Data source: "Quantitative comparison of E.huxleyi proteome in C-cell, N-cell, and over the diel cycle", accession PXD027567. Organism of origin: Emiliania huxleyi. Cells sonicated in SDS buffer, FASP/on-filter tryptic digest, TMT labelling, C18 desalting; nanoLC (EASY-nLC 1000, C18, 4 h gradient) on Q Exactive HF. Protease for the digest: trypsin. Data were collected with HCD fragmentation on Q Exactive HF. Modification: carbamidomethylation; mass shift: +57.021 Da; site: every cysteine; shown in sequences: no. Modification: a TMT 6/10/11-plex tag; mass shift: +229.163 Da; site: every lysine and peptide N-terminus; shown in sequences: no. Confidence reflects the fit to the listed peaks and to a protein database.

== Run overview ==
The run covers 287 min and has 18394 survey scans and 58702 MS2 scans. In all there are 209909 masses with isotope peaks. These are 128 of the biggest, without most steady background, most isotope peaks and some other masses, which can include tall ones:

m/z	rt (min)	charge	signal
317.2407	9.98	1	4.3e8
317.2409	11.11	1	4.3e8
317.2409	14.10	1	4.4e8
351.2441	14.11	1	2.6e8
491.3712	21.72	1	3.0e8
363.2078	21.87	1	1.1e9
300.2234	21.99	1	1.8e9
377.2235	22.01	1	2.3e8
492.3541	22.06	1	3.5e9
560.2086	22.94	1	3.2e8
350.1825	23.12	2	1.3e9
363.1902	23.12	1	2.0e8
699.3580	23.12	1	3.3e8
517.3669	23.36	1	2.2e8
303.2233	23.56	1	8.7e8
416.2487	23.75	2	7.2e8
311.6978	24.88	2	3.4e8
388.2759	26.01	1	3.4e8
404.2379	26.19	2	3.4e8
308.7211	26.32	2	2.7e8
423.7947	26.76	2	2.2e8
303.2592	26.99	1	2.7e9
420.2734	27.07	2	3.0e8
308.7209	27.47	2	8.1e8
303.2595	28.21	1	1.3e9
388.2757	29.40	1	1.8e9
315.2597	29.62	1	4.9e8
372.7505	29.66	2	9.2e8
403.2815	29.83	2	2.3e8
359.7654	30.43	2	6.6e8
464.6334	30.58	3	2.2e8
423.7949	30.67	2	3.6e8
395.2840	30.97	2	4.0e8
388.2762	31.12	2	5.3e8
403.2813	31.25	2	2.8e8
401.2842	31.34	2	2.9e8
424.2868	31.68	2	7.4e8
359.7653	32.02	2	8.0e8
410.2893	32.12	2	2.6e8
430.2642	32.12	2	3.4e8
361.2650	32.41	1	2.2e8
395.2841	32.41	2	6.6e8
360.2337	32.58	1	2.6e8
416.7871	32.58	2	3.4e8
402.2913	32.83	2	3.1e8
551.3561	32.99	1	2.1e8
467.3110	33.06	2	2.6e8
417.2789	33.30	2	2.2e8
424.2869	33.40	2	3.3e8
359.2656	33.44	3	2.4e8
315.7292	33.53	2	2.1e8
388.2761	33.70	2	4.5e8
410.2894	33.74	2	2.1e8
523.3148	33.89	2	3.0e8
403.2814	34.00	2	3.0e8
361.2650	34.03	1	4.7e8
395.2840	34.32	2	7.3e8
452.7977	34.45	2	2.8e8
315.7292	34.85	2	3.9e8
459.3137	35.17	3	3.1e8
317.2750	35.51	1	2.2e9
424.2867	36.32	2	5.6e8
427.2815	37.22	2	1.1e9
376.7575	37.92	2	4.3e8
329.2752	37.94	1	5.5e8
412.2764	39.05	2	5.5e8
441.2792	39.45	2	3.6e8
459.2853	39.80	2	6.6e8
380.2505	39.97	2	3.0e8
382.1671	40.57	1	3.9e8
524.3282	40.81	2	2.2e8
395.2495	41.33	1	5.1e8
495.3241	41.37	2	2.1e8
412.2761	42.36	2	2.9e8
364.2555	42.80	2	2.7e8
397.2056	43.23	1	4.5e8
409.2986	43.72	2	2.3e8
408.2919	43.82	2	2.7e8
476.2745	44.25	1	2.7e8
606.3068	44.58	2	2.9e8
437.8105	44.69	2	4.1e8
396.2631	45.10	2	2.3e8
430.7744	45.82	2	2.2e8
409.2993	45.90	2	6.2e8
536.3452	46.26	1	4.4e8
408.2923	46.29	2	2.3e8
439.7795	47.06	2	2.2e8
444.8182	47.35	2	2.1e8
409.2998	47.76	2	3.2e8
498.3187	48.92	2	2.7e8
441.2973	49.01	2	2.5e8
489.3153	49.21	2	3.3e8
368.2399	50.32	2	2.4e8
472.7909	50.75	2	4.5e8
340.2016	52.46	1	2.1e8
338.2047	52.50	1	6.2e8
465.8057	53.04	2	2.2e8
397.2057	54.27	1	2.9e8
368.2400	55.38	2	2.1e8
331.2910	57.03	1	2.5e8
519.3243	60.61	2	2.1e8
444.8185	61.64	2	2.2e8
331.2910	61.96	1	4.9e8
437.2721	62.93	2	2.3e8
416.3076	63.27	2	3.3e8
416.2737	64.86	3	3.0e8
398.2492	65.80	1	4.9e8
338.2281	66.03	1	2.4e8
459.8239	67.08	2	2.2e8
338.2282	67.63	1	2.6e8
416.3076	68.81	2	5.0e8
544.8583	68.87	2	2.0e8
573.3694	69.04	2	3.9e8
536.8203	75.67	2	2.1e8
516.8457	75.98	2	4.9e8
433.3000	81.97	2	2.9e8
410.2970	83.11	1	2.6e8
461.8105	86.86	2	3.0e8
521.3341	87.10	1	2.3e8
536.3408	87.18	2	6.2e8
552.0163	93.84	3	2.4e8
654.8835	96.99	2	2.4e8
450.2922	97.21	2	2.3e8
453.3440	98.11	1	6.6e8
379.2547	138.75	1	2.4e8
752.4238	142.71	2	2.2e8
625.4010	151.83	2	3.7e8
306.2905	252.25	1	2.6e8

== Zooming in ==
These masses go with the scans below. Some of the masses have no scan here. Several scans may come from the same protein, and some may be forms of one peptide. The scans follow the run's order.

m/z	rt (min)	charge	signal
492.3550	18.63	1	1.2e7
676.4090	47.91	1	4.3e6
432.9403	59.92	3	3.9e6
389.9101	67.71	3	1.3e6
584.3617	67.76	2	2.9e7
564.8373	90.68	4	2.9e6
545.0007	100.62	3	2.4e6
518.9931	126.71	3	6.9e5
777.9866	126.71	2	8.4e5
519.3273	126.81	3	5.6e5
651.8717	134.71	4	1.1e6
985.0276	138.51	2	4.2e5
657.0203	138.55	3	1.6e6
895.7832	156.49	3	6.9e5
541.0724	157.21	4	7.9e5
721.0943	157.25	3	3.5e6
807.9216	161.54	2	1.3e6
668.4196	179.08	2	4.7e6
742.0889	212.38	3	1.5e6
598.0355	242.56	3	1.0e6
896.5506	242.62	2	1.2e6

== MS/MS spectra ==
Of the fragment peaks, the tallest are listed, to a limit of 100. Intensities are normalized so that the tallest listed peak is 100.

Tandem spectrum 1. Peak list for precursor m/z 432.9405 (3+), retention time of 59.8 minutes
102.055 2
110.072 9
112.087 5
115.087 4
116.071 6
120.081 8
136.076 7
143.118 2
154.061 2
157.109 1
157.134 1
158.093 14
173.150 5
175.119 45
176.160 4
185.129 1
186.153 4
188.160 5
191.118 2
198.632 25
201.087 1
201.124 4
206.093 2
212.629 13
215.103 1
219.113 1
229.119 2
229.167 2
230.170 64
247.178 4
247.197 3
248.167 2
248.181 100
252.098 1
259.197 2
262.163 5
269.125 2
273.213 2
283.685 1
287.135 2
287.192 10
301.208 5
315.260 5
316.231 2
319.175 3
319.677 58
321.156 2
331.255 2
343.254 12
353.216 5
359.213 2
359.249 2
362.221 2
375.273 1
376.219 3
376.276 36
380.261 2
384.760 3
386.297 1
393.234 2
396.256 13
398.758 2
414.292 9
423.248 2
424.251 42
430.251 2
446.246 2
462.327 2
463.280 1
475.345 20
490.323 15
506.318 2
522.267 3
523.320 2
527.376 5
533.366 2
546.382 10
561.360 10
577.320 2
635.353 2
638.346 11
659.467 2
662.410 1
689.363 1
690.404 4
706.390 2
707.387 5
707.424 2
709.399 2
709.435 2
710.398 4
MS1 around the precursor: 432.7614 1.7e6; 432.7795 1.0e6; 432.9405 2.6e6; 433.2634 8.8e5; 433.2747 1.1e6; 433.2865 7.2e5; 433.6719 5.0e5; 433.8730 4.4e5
Explained peaks: 376.28 is y1 | 475.35 is y2 | 546.38 is y3 | 659.47 is y4 | 287.19 is b1 | 424.25 is b2 | 212.63 is b2^2+ | 523.32 is b3 | 262.16 is b3^2+ | 638.35 is b4 | 319.68 is b4^2+ | 376.22 is b5^2+ | 359.25 is y1-NH3 | 259.20 is a1 | 396.26 is a2 | 110.07 is Imm-H | 230.17 is cleaved tag
Proposed peptides:
1. GHVDLAVK [high, 99%]

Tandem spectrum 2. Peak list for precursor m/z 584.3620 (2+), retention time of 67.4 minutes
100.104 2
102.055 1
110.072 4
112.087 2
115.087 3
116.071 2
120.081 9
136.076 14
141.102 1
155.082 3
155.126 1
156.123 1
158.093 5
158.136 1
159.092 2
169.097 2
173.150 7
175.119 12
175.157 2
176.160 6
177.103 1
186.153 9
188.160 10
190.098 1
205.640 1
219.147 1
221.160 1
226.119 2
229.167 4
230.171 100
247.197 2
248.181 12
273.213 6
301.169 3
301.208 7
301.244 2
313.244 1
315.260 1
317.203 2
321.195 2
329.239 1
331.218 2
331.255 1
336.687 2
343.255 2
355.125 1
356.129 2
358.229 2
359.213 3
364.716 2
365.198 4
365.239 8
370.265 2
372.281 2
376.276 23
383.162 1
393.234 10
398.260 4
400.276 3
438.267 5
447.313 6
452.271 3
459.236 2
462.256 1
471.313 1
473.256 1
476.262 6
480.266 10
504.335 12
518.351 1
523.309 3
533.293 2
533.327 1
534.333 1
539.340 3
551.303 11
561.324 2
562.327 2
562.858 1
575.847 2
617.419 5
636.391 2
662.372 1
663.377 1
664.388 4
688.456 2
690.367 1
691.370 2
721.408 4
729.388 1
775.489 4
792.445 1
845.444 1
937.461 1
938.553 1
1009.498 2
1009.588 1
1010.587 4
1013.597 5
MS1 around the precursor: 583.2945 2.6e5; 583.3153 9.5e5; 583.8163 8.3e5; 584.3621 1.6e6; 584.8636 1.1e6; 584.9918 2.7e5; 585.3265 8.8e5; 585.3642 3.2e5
Explained peaks: 376.28 is y1 | 447.31 is y2 | 504.34 is y3 | 617.42 is y4 | 688.46 is y5 | 775.49 is y6 | 393.23 is b1 | 480.27 is b2 | 551.30 is b3 | 664.39 is b4 | 721.41 is b5 | 792.45 is b6 | 462.26 is b2-H2O | 533.29 is b3-H2O | 365.24 is a1 | 452.27 is a2 | 523.31 is a3 | 636.39 is a4 | 575.85 is parent-NH3^2+ | 136.08 is Imm-Y | 230.17 is cleaved tag
Proposed peptides:
1. YSALGAK [high, 99%]

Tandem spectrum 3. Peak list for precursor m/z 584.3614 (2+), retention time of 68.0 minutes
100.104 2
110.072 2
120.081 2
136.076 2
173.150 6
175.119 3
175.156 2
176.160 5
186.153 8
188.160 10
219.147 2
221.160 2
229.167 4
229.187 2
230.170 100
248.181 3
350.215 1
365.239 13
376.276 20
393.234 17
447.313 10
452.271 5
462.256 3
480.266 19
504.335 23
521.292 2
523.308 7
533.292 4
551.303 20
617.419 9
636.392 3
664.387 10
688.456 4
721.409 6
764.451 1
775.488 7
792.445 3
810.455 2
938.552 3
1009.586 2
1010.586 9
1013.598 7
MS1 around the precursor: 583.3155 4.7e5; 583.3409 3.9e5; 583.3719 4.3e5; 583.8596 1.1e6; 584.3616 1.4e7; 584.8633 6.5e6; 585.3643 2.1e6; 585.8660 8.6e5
Same precursor as scan 2. Recurring here: that scan's b5, b6, y1, y2, y3, y4, y5 and y6.
Explained peaks: 376.28 is y1 | 447.31 is y2 | 504.34 is y3 | 617.42 is y4 | 688.46 is y5 | 775.49 is y6 | 393.23 is b1 | 480.27 is b2 | 551.30 is b3 | 664.39 is b4 | 721.41 is b5 | 792.45 is b6 | 462.26 is b2-H2O | 533.29 is b3-H2O | 365.24 is a1 | 452.27 is a2 | 523.31 is a3 | 636.39 is a4 | 764.45 is a6 | 136.08 is Imm-Y | 230.17 is cleaved tag
Proposed peptides:
1. YSALGAK [high, 99%]

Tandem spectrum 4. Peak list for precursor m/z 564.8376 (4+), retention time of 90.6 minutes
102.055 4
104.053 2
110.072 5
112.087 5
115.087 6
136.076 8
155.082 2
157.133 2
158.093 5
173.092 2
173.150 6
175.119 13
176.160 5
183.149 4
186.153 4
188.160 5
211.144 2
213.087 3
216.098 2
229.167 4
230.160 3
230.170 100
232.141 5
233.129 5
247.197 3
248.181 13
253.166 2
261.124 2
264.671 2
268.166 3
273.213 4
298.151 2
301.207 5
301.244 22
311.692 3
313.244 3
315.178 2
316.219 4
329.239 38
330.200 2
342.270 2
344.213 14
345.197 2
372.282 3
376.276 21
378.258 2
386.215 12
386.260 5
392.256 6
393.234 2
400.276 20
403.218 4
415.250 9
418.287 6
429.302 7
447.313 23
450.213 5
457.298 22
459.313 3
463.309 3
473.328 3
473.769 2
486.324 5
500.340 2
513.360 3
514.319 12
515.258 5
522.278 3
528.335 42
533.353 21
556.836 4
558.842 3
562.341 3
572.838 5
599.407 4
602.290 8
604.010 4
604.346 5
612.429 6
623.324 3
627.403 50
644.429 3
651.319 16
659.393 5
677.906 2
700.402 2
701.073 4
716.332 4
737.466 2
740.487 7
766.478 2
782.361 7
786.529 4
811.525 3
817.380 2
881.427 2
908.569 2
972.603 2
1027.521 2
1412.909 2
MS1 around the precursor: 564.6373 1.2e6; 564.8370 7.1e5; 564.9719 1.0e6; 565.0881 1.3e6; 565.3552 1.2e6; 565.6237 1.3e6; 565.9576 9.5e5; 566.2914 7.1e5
Explained peaks: 376.28 is y1 | 447.31 is y2 | 562.34 is y3 | 659.39 is y4 | 330.20 is y4^2+ | 556.84 is y8^2+ | 301.21 is b1 | 415.25 is b2 | 514.32 is b3 | 627.40 is b4 | 392.26 is b5^2+ | 572.84 is b8^2+ | 677.91 is b10^2+ | 604.01 is b14^3+ | 429.30 is y2-H2O | 766.48 is b5-NH3 | 273.21 is a1 | 486.32 is a3 | 599.41 is a4 | 112.09 is Imm-R-NH3 | 136.08 is Imm-Y | 230.17 is cleaved tag | 604.35 is b14^3+ isotope
Proposed peptides:
1. ANVIRPYTPISRPDAK [high, 99%]

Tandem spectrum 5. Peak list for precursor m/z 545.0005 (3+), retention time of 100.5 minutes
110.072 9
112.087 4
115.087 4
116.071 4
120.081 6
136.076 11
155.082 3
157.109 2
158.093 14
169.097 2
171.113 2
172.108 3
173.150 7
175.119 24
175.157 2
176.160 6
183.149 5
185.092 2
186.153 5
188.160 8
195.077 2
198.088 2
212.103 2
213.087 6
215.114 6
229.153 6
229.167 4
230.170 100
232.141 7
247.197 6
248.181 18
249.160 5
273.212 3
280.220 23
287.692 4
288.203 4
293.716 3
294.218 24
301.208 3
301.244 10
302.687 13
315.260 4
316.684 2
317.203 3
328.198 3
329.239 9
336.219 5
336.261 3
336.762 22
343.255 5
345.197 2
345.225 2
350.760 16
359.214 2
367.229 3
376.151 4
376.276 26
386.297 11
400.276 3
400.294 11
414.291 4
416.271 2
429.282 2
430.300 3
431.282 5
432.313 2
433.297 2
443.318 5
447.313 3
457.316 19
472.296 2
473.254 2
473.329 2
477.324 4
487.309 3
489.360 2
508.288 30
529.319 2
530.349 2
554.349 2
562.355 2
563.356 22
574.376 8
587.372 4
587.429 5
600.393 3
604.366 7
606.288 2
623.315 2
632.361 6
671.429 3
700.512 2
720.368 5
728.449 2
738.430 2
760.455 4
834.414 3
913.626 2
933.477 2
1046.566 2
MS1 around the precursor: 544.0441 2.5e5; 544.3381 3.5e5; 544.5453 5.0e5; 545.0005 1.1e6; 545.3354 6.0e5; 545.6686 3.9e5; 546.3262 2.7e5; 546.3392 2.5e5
Explained peaks: 175.12 is y1 | 232.14 is y2 | 345.23 is y3 | 508.29 is y4 | 623.32 is y5 | 720.37 is y6 | 834.41 is y7 | 933.48 is y8 | 1046.57 is y9 | 587.43 is b1 | 294.22 is b1^2+ | 700.51 is b2 | 350.76 is b2^2+ | 400.29 is b3^2+ | 913.63 is b4 | 457.32 is b4^2+ | 563.36 is b6^2+ | 157.11 is y1-H2O | 158.09 is y1-NH3 | 215.11 is y2-NH3 | 328.20 is y3-NH3 | 606.29 is y5-NH3 | 554.35 is b6-H2O^2+ | 376.15 is int PDY | 112.09 is Imm-R-NH3 | 136.08 is Imm-Y | 230.17 is cleaved tag
Proposed peptides:
1. KLVNPDYLGR [high, 99%]

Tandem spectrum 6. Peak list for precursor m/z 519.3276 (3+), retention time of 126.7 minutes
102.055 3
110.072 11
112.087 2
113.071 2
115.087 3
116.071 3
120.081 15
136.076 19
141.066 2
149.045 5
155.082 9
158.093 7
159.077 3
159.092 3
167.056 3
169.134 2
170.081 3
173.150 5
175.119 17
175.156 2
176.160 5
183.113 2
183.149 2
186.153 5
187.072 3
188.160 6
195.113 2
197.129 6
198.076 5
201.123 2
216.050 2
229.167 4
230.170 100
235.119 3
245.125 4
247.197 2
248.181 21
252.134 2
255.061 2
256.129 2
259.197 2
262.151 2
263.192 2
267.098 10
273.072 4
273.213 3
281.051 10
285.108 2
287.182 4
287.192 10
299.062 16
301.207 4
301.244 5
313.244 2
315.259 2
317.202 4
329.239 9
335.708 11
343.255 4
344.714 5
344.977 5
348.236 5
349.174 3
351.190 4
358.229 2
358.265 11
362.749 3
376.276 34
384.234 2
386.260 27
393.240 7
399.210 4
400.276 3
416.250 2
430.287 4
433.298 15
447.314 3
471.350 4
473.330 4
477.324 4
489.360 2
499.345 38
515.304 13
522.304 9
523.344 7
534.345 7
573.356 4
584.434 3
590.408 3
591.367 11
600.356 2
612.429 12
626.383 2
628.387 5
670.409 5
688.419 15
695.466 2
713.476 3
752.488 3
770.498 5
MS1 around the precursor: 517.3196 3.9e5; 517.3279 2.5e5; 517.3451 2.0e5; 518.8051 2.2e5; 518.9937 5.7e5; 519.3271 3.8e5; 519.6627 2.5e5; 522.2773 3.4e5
Explained peaks: 376.28 is y1 | 433.30 is y2 | 534.35 is y3 | 591.37 is y4 | 688.42 is y5 | 344.71 is y5^2+ | 393.24 is y6^2+ | 287.19 is b1 | 386.26 is b2 | 499.35 is b3 | 612.43 is b4 | 713.48 is b5 | 770.50 is b6 | 573.36 is y4-H2O | 287.18 is y4-H2O^2+ | 670.41 is y5-H2O | 335.71 is y5-H2O^2+ | 384.23 is y6-H2O^2+ | 626.38 is y11-NH3^2+ | 695.47 is b5-H2O | 752.49 is b6-H2O | 259.20 is a1 | 358.27 is a2 | 471.35 is a3 | 584.43 is a4 | 252.13 is int GPP | 256.13 is int TGP | 230.17 is cleaved tag
Proposed peptides:
1. GVLLTGPPGTGK with an M+1 precursor [high, 99%]

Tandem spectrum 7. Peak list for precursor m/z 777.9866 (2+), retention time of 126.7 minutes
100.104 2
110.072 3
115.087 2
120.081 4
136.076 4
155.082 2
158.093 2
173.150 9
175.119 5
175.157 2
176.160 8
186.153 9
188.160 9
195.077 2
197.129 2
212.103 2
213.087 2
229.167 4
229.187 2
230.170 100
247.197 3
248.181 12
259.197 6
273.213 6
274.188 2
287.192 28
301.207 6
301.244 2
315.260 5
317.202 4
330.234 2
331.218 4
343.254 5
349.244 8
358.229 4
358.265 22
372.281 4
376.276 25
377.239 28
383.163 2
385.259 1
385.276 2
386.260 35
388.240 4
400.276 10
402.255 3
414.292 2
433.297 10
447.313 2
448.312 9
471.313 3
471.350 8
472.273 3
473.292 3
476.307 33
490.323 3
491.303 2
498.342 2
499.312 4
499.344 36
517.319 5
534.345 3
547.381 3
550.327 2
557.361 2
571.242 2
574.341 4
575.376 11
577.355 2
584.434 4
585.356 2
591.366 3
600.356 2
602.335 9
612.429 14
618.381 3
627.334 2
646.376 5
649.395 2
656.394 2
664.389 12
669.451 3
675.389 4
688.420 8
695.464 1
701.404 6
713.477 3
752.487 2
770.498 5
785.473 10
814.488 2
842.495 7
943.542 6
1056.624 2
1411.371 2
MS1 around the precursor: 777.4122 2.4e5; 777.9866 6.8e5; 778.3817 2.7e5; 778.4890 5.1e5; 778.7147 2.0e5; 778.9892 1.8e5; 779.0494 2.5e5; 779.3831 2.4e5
Explained peaks: 376.28 is y1 | 433.30 is y2 | 534.35 is y3 | 591.37 is y4 | 688.42 is y5 | 785.47 is y6 | 842.50 is y7 | 943.54 is y8 | 472.27 is y8^2+ | 1056.62 is y9 | 585.36 is y10^2+ | 287.19 is b1 | 386.26 is b2 | 499.34 is b3 | 612.43 is b4 | 713.48 is b5 | 770.50 is b6 | 517.32 is y3-NH3 | 574.34 is y4-NH3 | 695.46 is b5-H2O | 752.49 is b6-H2O | 259.20 is a1 | 358.27 is a2 | 471.35 is a3 | 584.43 is a4 | 230.17 is cleaved tag
Proposed peptides:
1. GVLLTGPPGTGK [high, 99%]

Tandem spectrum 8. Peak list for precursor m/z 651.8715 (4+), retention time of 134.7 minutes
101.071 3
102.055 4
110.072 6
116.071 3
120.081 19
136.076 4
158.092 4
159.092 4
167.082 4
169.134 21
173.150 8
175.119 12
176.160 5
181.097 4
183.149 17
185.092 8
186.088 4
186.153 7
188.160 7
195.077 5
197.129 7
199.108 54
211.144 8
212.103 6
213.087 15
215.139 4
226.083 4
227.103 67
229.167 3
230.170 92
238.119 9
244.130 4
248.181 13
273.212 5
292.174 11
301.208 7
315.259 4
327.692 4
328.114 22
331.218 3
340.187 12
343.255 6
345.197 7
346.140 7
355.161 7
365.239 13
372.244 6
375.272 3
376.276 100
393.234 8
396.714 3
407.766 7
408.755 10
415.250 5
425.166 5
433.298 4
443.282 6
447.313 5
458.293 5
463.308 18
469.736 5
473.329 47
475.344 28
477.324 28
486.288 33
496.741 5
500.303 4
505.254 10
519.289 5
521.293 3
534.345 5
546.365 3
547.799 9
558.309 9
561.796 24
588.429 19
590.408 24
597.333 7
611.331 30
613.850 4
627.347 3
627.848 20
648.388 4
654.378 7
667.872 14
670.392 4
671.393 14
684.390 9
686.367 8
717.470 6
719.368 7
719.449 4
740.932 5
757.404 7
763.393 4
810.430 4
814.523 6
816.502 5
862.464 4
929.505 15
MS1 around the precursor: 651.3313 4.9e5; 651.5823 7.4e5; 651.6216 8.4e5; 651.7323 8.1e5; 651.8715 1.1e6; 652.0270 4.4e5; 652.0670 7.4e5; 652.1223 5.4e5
Explained peaks: 376.28 is y1 | 475.34 is y2 | 588.43 is y3 | 717.47 is y4 | 814.52 is y5 | 407.77 is y5^2+ | 458.29 is y6^2+ | 345.20 is b1 | 469.74 is b6^2+ | 505.25 is b7^2+ | 561.80 is b8^2+ | 611.33 is b9^2+ | 667.87 is b10^2+ | 496.74 is b7-NH3^2+ | 340.19 is int LPE | 355.16 is int PEQ | 101.07 is Imm-Q | 102.06 is Imm-E | 110.07 is Imm-H | 230.17 is cleaved tag
Proposed peptides:
1. DGNRHEALVLPEQTPELVK with an M+1 precursor [high, 99%]

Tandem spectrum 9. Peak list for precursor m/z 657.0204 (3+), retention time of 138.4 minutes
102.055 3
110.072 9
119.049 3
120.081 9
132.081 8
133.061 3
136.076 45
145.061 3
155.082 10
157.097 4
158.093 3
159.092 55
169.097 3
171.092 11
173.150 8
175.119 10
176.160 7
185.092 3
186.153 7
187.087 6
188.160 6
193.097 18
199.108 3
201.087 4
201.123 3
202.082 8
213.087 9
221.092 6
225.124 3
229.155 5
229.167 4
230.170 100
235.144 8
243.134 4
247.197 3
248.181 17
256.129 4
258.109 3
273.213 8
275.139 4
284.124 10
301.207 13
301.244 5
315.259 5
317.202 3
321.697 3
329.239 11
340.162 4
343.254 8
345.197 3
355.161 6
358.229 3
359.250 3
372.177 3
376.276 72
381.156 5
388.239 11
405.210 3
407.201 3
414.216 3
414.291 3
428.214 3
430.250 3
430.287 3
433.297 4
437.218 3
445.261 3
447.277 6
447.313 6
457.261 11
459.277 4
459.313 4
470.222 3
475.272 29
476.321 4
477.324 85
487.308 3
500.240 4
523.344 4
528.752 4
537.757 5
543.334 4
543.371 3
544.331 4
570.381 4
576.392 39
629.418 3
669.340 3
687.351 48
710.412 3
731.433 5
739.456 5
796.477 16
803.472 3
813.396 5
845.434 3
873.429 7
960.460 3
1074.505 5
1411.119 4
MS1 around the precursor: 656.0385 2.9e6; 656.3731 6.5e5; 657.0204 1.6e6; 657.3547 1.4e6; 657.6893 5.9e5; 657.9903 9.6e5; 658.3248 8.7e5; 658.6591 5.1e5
Explained peaks: 376.28 is y1 | 477.32 is y2 | 576.39 is y3 | 739.46 is y4 | 796.48 is y5 | 301.21 is b1 | 388.24 is b2 | 475.27 is b3 | 687.35 is b5 | 873.43 is b6 | 960.46 is b7 | 1074.51 is b9 | 359.25 is y1-NH3 | 459.31 is y2-H2O | 457.26 is b3-H2O | 669.34 is b5-H2O | 273.21 is a1 | 447.28 is a3 | 845.43 is a6 | 145.06 is int SG | 157.10 is int GV | 185.09 is int SP | 193.10 is int GY-CO | 201.12 is int VT | 202.08 is int SGG | 213.09 is int PD | 221.09 is int GY | 136.08 is Imm-Y | 159.09 is Imm-W | 230.17 is cleaved tag
Proposed peptides:
1. ASSPDWSGGVGYVTK [high, 99%]

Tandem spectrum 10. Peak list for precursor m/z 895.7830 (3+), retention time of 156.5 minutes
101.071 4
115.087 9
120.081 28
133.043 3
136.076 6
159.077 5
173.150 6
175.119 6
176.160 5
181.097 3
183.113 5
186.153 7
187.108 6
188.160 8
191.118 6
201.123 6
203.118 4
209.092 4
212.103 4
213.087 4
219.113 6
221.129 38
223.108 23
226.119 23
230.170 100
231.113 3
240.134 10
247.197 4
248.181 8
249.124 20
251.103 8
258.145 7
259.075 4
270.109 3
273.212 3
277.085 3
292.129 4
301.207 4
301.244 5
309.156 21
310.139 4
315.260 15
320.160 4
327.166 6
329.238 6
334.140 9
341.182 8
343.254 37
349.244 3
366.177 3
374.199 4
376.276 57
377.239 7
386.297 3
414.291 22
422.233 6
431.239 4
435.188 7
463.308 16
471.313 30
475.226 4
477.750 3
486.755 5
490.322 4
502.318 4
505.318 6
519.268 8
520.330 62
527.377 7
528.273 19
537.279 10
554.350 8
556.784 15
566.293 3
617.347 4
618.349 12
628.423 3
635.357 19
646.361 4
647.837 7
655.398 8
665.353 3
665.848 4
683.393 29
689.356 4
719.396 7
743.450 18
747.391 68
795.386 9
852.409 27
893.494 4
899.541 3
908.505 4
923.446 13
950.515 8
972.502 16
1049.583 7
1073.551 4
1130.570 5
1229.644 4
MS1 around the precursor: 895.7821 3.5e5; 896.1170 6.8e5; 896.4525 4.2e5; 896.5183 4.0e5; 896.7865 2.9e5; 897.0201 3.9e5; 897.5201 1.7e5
Explained peaks: 376.28 is y1 | 463.31 is y2 | 520.33 is y3 | 635.36 is y4 | 795.39 is y5 | 852.41 is y6 | 923.45 is y7 | 343.25 is b1 | 471.31 is b2 | 618.35 is b3 | 747.39 is b4 | 972.50 is b6 | 1073.55 is b7 | 1130.57 is b8 | 1229.64 is b9 | 502.32 is y3-H2O | 617.35 is y4-H2O | 554.35 is b3-CH4SO | 683.39 is b4-CH4SO | 908.51 is b6-CH4SO | 315.26 is a1 | 719.40 is a4 | 240.13 is int TGV-H2O | 258.15 is int TGV | 309.16 is int PQT-H2O | 320.16 is int TFA | 327.17 is int PQT | 334.14 is int FAD | 435.19 is int TFAD | 101.07 is Imm-Q | 120.08 is Imm-F | 133.04 is Imm-C(cam) | 230.17 is cleaved tag
Proposed peptides:
1. IQM(+15.99)EPQTGVTFADVAGCDGSK [high, 99%]
Another precursor seems to contribute: LAITDVGPYQEK (2+, m/z 896.52): 414.29 is b2 | 505.32 is y2 | 527.38 is b3 | 628.42 is b4 | 743.45 is b5 | 893.49 is y5 | 899.54 is b7 | 950.52 is y6 | 1049.58 is y7

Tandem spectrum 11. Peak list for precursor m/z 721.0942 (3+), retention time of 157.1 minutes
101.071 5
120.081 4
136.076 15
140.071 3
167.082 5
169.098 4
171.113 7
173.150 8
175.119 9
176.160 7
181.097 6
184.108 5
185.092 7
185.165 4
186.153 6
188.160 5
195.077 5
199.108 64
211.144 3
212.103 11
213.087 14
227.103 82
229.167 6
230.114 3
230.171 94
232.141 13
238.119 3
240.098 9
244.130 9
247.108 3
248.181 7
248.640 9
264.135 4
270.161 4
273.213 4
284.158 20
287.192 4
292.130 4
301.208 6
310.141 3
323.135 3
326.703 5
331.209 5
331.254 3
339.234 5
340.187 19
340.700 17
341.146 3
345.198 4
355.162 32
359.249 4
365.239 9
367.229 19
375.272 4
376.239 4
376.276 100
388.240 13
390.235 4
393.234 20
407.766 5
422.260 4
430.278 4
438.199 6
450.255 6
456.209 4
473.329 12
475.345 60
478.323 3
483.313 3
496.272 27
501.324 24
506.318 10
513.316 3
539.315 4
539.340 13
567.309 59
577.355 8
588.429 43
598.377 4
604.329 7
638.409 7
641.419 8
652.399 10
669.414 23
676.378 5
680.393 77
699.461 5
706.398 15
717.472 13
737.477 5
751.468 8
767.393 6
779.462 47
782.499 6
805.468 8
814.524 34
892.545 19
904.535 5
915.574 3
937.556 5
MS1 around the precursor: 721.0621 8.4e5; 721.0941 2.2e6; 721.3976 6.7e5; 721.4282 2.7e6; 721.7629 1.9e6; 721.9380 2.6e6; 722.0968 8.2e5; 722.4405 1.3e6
Explained peaks: 376.28 is y1 | 475.35 is y2 | 588.43 is y3 | 717.47 is y4 | 814.52 is y5 | 407.77 is y5^2+ | 915.57 is y6 | 367.23 is b1 | 496.27 is b2 | 248.64 is b2^2+ | 567.31 is b3 | 284.16 is b3^2+ | 680.39 is b4 | 340.70 is b4^2+ | 779.46 is b5 | 390.24 is b5^2+ | 892.55 is b6 | 359.25 is y1-NH3 | 699.46 is y4-H2O | 513.32 is y7-H2O^2+ | 339.23 is a1 | 539.32 is a3 | 652.40 is a4 | 751.47 is a5 | 171.11 is int TP-CO | 181.10 is int TP-H2O | 199.11 is int TP | 211.14 is int LP | 212.10 is int QT-H2O | 227.10 is int PE | 230.11 is int QT | 340.19 is int LPE | 355.16 is int PEQ | 456.21 is int PEQT | 101.07 is Imm-Q | 230.17 is cleaved tag
Proposed peptides:
1. HEALVLPEQTPELVK [high, 99%]
Another precursor seems to contribute: ASLPALPTGQQQYM(+15.99)VVGR (3+, m/z 721.06): 175.12 is y1 | 232.14 is y2 | 331.21 is y3 | 388.24 is b2 | 430.28 is y4 | 501.32 is b3 | 598.38 is b4 | 669.41 is b5 | 782.50 is b6

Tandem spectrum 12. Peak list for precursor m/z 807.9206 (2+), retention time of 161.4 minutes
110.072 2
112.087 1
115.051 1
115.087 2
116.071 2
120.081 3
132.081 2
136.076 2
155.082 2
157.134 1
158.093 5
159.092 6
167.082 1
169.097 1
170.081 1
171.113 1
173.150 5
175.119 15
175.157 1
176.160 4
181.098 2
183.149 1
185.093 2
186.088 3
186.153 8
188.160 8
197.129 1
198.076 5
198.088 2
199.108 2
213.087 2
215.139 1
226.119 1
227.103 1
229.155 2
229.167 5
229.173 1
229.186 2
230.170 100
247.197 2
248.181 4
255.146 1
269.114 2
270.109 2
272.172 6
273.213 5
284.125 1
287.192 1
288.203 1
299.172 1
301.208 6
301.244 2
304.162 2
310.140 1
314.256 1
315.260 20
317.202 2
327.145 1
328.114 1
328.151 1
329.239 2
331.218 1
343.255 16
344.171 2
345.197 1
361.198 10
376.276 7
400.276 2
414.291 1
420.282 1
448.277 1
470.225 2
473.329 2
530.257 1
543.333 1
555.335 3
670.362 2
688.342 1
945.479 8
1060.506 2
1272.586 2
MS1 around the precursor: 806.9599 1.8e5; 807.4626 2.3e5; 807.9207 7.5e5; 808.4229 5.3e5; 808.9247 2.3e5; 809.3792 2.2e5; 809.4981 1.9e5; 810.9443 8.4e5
Explained peaks: 175.12 is y1 | 361.20 is y2 | 688.34 is y5 | 945.48 is y8 | 1060.51 is y9 | 1272.59 is y11 | 343.26 is b1 | 555.34 is b3 | 670.36 is b4 | 158.09 is y1-NH3 | 344.17 is y2-NH3 | 315.26 is a1 | 310.14 is int PTE-H2O | 328.11 is int PDD | 328.15 is int PTE | 112.09 is Imm-R-NH3 | 159.09 is Imm-W | 230.17 is cleaved tag
Proposed peptides:
1. IPDDGLSPTEWR [high, 99%]

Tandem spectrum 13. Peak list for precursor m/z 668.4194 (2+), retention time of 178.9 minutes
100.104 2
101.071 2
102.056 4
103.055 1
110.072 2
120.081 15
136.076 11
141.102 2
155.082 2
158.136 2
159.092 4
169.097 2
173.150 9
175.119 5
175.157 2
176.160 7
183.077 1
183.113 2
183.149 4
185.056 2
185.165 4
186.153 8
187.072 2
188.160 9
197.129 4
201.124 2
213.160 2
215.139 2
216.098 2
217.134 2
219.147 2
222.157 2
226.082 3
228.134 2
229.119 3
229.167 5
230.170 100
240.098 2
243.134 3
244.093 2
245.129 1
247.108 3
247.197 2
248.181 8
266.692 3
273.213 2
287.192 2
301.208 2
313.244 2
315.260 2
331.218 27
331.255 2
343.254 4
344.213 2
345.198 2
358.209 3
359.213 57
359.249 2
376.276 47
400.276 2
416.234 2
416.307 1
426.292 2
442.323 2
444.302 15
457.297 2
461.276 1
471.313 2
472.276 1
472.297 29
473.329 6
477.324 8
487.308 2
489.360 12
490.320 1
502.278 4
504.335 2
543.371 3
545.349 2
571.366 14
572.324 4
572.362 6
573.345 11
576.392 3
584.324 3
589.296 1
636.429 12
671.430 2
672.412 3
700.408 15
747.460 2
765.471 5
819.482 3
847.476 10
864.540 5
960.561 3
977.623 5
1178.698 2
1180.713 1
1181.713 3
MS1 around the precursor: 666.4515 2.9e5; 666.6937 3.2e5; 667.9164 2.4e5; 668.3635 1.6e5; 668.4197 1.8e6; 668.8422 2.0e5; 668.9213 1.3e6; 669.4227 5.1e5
Explained peaks: 376.28 is y1 | 489.36 is y2 | 636.43 is y3 | 765.47 is y4 | 864.54 is y5 | 977.62 is y6 | 359.21 is b1 | 472.30 is b2 | 571.37 is b3 | 700.41 is b4 | 847.48 is b5 | 960.56 is b6 | 359.25 is y1-NH3 | 747.46 is y4-H2O | 331.22 is a1 | 444.30 is a2 | 543.37 is a3 | 672.41 is a4 | 819.48 is a5 | 185.17 is int IV-CO | 201.12 is int VE-CO | 213.16 is int IV | 229.12 is int VE | 102.06 is Imm-E | 120.08 is Imm-F | 230.17 is cleaved tag
Proposed peptides:
1. EIVEFLK [high, 99%]

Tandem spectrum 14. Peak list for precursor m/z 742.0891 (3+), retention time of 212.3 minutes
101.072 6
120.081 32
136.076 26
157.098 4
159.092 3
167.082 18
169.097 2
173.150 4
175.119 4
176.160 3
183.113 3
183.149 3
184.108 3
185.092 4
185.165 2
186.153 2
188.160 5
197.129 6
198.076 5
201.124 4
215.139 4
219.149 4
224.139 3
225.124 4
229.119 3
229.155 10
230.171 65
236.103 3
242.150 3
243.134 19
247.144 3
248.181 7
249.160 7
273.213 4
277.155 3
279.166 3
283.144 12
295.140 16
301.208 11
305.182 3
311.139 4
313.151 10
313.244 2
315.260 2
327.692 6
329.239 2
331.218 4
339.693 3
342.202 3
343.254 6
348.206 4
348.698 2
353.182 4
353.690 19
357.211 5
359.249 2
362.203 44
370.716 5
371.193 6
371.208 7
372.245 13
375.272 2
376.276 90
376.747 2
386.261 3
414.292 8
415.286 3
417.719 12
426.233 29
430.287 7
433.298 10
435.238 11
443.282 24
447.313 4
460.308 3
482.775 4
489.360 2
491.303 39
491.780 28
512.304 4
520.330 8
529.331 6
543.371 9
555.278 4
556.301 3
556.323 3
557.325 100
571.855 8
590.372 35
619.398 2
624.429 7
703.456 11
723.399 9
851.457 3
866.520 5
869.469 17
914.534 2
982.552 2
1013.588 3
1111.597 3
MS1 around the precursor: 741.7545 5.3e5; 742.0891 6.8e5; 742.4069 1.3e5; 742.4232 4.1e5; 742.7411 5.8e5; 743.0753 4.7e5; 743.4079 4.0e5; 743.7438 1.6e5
Explained peaks: 376.28 is y1 | 491.30 is y2 | 590.37 is y3 | 703.46 is y4 | 866.52 is y5 | 1013.59 is y6 | 301.21 is b1 | 372.25 is b2 | 443.28 is b3 | 557.33 is b4 | 869.47 is b7 | 982.55 is b8 | 1111.60 is b9 | 359.25 is y1-NH3 | 723.40 is b6-H2O | 851.46 is b7-H2O | 273.21 is a1 | 415.29 is a3 | 529.33 is a4 | 157.10 is int PS-CO | 167.08 is int PS-H2O | 185.09 is int PS | 201.12 is int EV-CO | 215.14 is int LE-CO | 219.15 is int VF-CO | 225.12 is int LE-H2O | 229.12 is int EV | 242.15 is int QL | 243.13 is int LE | 247.14 is int VF | 249.16 is int YL-CO | 277.16 is int YL | 283.14 is int FY-CO | 295.14 is int PSQ-H2O | 311.14 is int FY | 313.15 is int PSQ | 342.20 is int LEV | 353.18 is int QLE-H2O | 371.19 is int QLE | 426.23 is int PSQL | 555.28 is int PSQLE | 101.07 is Imm-Q | 120.08 is Imm-F | 136.08 is Imm-Y | 230.17 is cleaved tag
Proposed peptides:
1. AAANPSQLEVFYLVDK with an M+1 precursor [high, 99%]

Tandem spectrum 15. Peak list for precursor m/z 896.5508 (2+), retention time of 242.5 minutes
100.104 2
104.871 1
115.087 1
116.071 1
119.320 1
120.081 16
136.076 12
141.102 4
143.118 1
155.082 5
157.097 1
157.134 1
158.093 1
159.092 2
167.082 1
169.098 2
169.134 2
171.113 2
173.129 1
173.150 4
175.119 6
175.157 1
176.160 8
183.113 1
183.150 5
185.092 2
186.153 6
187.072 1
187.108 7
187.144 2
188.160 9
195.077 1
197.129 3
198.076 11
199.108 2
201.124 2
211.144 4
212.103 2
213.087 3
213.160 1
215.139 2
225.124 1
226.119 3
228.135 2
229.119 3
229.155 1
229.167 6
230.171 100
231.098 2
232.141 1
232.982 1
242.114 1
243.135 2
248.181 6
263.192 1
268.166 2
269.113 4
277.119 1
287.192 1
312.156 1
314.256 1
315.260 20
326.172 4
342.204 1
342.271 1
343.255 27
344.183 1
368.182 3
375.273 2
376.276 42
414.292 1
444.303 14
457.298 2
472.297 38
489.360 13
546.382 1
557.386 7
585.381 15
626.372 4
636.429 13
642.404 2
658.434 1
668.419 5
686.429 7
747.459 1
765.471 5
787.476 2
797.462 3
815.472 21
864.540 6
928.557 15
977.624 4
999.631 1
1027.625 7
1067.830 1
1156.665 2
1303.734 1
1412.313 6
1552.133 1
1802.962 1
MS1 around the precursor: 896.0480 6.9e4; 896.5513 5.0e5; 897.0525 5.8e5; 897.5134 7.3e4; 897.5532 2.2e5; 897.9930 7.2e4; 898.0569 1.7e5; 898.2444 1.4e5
Against scan 13, the neutral mass is about 456.26 Da heavier. Shared peaks include scan 13's y1, y2, y3, y4, y5 and y6. Shifted by that mass: that scan's b1 to 815.47 (b5 here), b2 to 928.56 (b6 here), b3 to 1027.63 (b7 here), b4 to 1156.67 (b8 here), b5 to 1303.73 (b9 here).
Explained peaks: 376.28 is y1 | 489.36 is y2 | 636.43 is y3 | 765.47 is y4 | 864.54 is y5 | 977.62 is y6 | 343.26 is b1 | 472.30 is b2 | 585.38 is b3 | 686.43 is b4 | 815.47 is b5 | 928.56 is b6 | 1027.63 is b7 | 1156.67 is b8 | 1303.73 is b9 | 747.46 is y4-H2O | 668.42 is b4-H2O | 797.46 is b5-H2O | 315.26 is a1 | 444.30 is a2 | 557.39 is a3 | 658.43 is a4 | 787.48 is a5 | 999.63 is a7 | 187.14 is int LT-CO | 197.13 is int LT-H2O | 201.12 is int VE-CO | 213.09 is int TE-H2O | 213.16 is int IV | 215.14 is int LT | 225.12 is int EL-H2O | 229.12 is int VE | 231.10 is int TE | 243.14 is int EL | 277.12 is int EF | 326.17 is int ELT-H2O | 342.20 is int EIV | 344.18 is int ELT | 120.08 is Imm-F | 230.17 is cleaved tag
Proposed peptides:
1. LELTEIVEFLK [high, 99%]

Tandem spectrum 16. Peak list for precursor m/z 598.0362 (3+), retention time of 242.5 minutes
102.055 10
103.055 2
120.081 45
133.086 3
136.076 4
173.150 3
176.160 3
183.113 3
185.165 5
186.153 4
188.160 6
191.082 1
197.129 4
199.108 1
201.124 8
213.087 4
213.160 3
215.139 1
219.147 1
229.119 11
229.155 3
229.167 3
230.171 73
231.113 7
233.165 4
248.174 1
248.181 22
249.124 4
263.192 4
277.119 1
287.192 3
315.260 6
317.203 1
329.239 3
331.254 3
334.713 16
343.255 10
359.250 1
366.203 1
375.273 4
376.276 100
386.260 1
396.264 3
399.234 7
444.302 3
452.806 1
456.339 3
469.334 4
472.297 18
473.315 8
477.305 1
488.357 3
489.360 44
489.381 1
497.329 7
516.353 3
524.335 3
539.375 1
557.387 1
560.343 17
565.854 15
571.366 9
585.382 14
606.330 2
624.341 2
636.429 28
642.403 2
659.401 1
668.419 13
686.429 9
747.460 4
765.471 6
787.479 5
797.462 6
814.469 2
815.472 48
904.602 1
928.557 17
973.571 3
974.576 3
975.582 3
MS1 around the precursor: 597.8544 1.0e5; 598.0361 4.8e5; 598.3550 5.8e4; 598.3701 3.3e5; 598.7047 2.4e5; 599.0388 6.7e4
Same neutral mass as scan 15, at another charge and at about the same time. The peaks in common include that scan's b3, b4, b5, b6, y1, y2, y3 and y4.
Explained peaks: 376.28 is y1 | 489.36 is y2 | 636.43 is y3 | 765.47 is y4 | 343.26 is b1 | 472.30 is b2 | 585.38 is b3 | 686.43 is b4 | 815.47 is b5 | 928.56 is b6 | 359.25 is y1-NH3 | 747.46 is y4-H2O | 668.42 is b4-H2O | 797.46 is b5-H2O | 315.26 is a1 | 444.30 is a2 | 557.39 is a3 | 787.48 is a5 | 185.17 is int IV-CO | 197.13 is int LT-H2O | 201.12 is int VE-CO | 213.16 is int IV | 215.14 is int LT | 229.12 is int VE | 249.12 is int EF-CO | 277.12 is int EF | 102.06 is Imm-E | 120.08 is Imm-F | 230.17 is cleaved tag
Proposed peptides:
1. LELTEIVEFLK [high, 99%]

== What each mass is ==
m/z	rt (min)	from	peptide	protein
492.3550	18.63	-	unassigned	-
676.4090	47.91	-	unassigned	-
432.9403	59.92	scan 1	GHVDLAVK	cytochrome-b5 reductase (A0A7S3X6S1)
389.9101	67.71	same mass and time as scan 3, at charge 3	YSALGAK	ATP-dependent metalloprotease FtsH (R1BCR3)
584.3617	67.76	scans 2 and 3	YSALGAK	ATP-dependent metalloprotease FtsH (R1BCR3)
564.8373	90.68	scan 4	ANVIRPYTPISRPDAK	cytochrome-b5 reductase (A0A7S3X6S1)
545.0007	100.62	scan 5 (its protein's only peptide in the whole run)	KLVNPDYLGR	Uncharacterized protein (A0A7S3RW61) (rests on one peptide)
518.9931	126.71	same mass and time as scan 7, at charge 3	GVLLTGPPGTGK	a variant or close relative of ATP-dependent metalloprotease FtsH (R1BCR3)
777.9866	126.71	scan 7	GVLLTGPPGTGK	a variant or close relative of ATP-dependent metalloprotease FtsH (R1BCR3)
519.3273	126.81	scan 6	GVLLTGPPGTGK with an M+1 precursor	a variant or close relative of ATP-dependent metalloprotease FtsH (R1BCR3)
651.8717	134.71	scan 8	DGNRHEALVLPEQTPELVK with an M+1 precursor	ATP-dependent metalloprotease FtsH (R1BCR3)
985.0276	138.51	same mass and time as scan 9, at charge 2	ASSPDWSGGVGYVTK	cytochrome-b5 reductase (A0A7S3X6S1)
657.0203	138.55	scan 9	ASSPDWSGGVGYVTK	cytochrome-b5 reductase (A0A7S3X6S1)
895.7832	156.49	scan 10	IQM(+15.99)EPQTGVTFADVAGCDGSK	ATP-dependent metalloprotease FtsH (R1BCR3)
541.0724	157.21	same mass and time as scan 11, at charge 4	HEALVLPEQTPELVK	ATP-dependent metalloprotease FtsH (R1BCR3)
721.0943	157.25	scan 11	HEALVLPEQTPELVK	ATP-dependent metalloprotease FtsH (R1BCR3)
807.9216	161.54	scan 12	IPDDGLSPTEWR	cytochrome-b5 reductase (A0A7S3X6S1)
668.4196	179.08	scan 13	EIVEFLK	ATP-dependent metalloprotease FtsH (R1BCR3)
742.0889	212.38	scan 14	AAANPSQLEVFYLVDK with an M+1 precursor	cytochrome-b5 reductase (A0A7S3X6S1)
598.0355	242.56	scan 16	LELTEIVEFLK	ATP-dependent metalloprotease FtsH (R1BCR3)
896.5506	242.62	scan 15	LELTEIVEFLK	ATP-dependent metalloprotease FtsH (R1BCR3)

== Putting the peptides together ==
- Scans 1, 4, 9, 12 and 14: 5 peptides of cytochrome-b5 reductase (EHUX00137_LOCUS46975, A0A7S3X6S1). These scans cover residues 82-93, 145-168 and 262-292 of its 353 residues.
- Scans 2, 3, 6, 7, 8, 10, 11, 13, 15 and 16: 7 peptides of ATP-dependent metalloprotease FtsH (EMIHUDRAFT_416950, R1BCR3) or of its close relatives.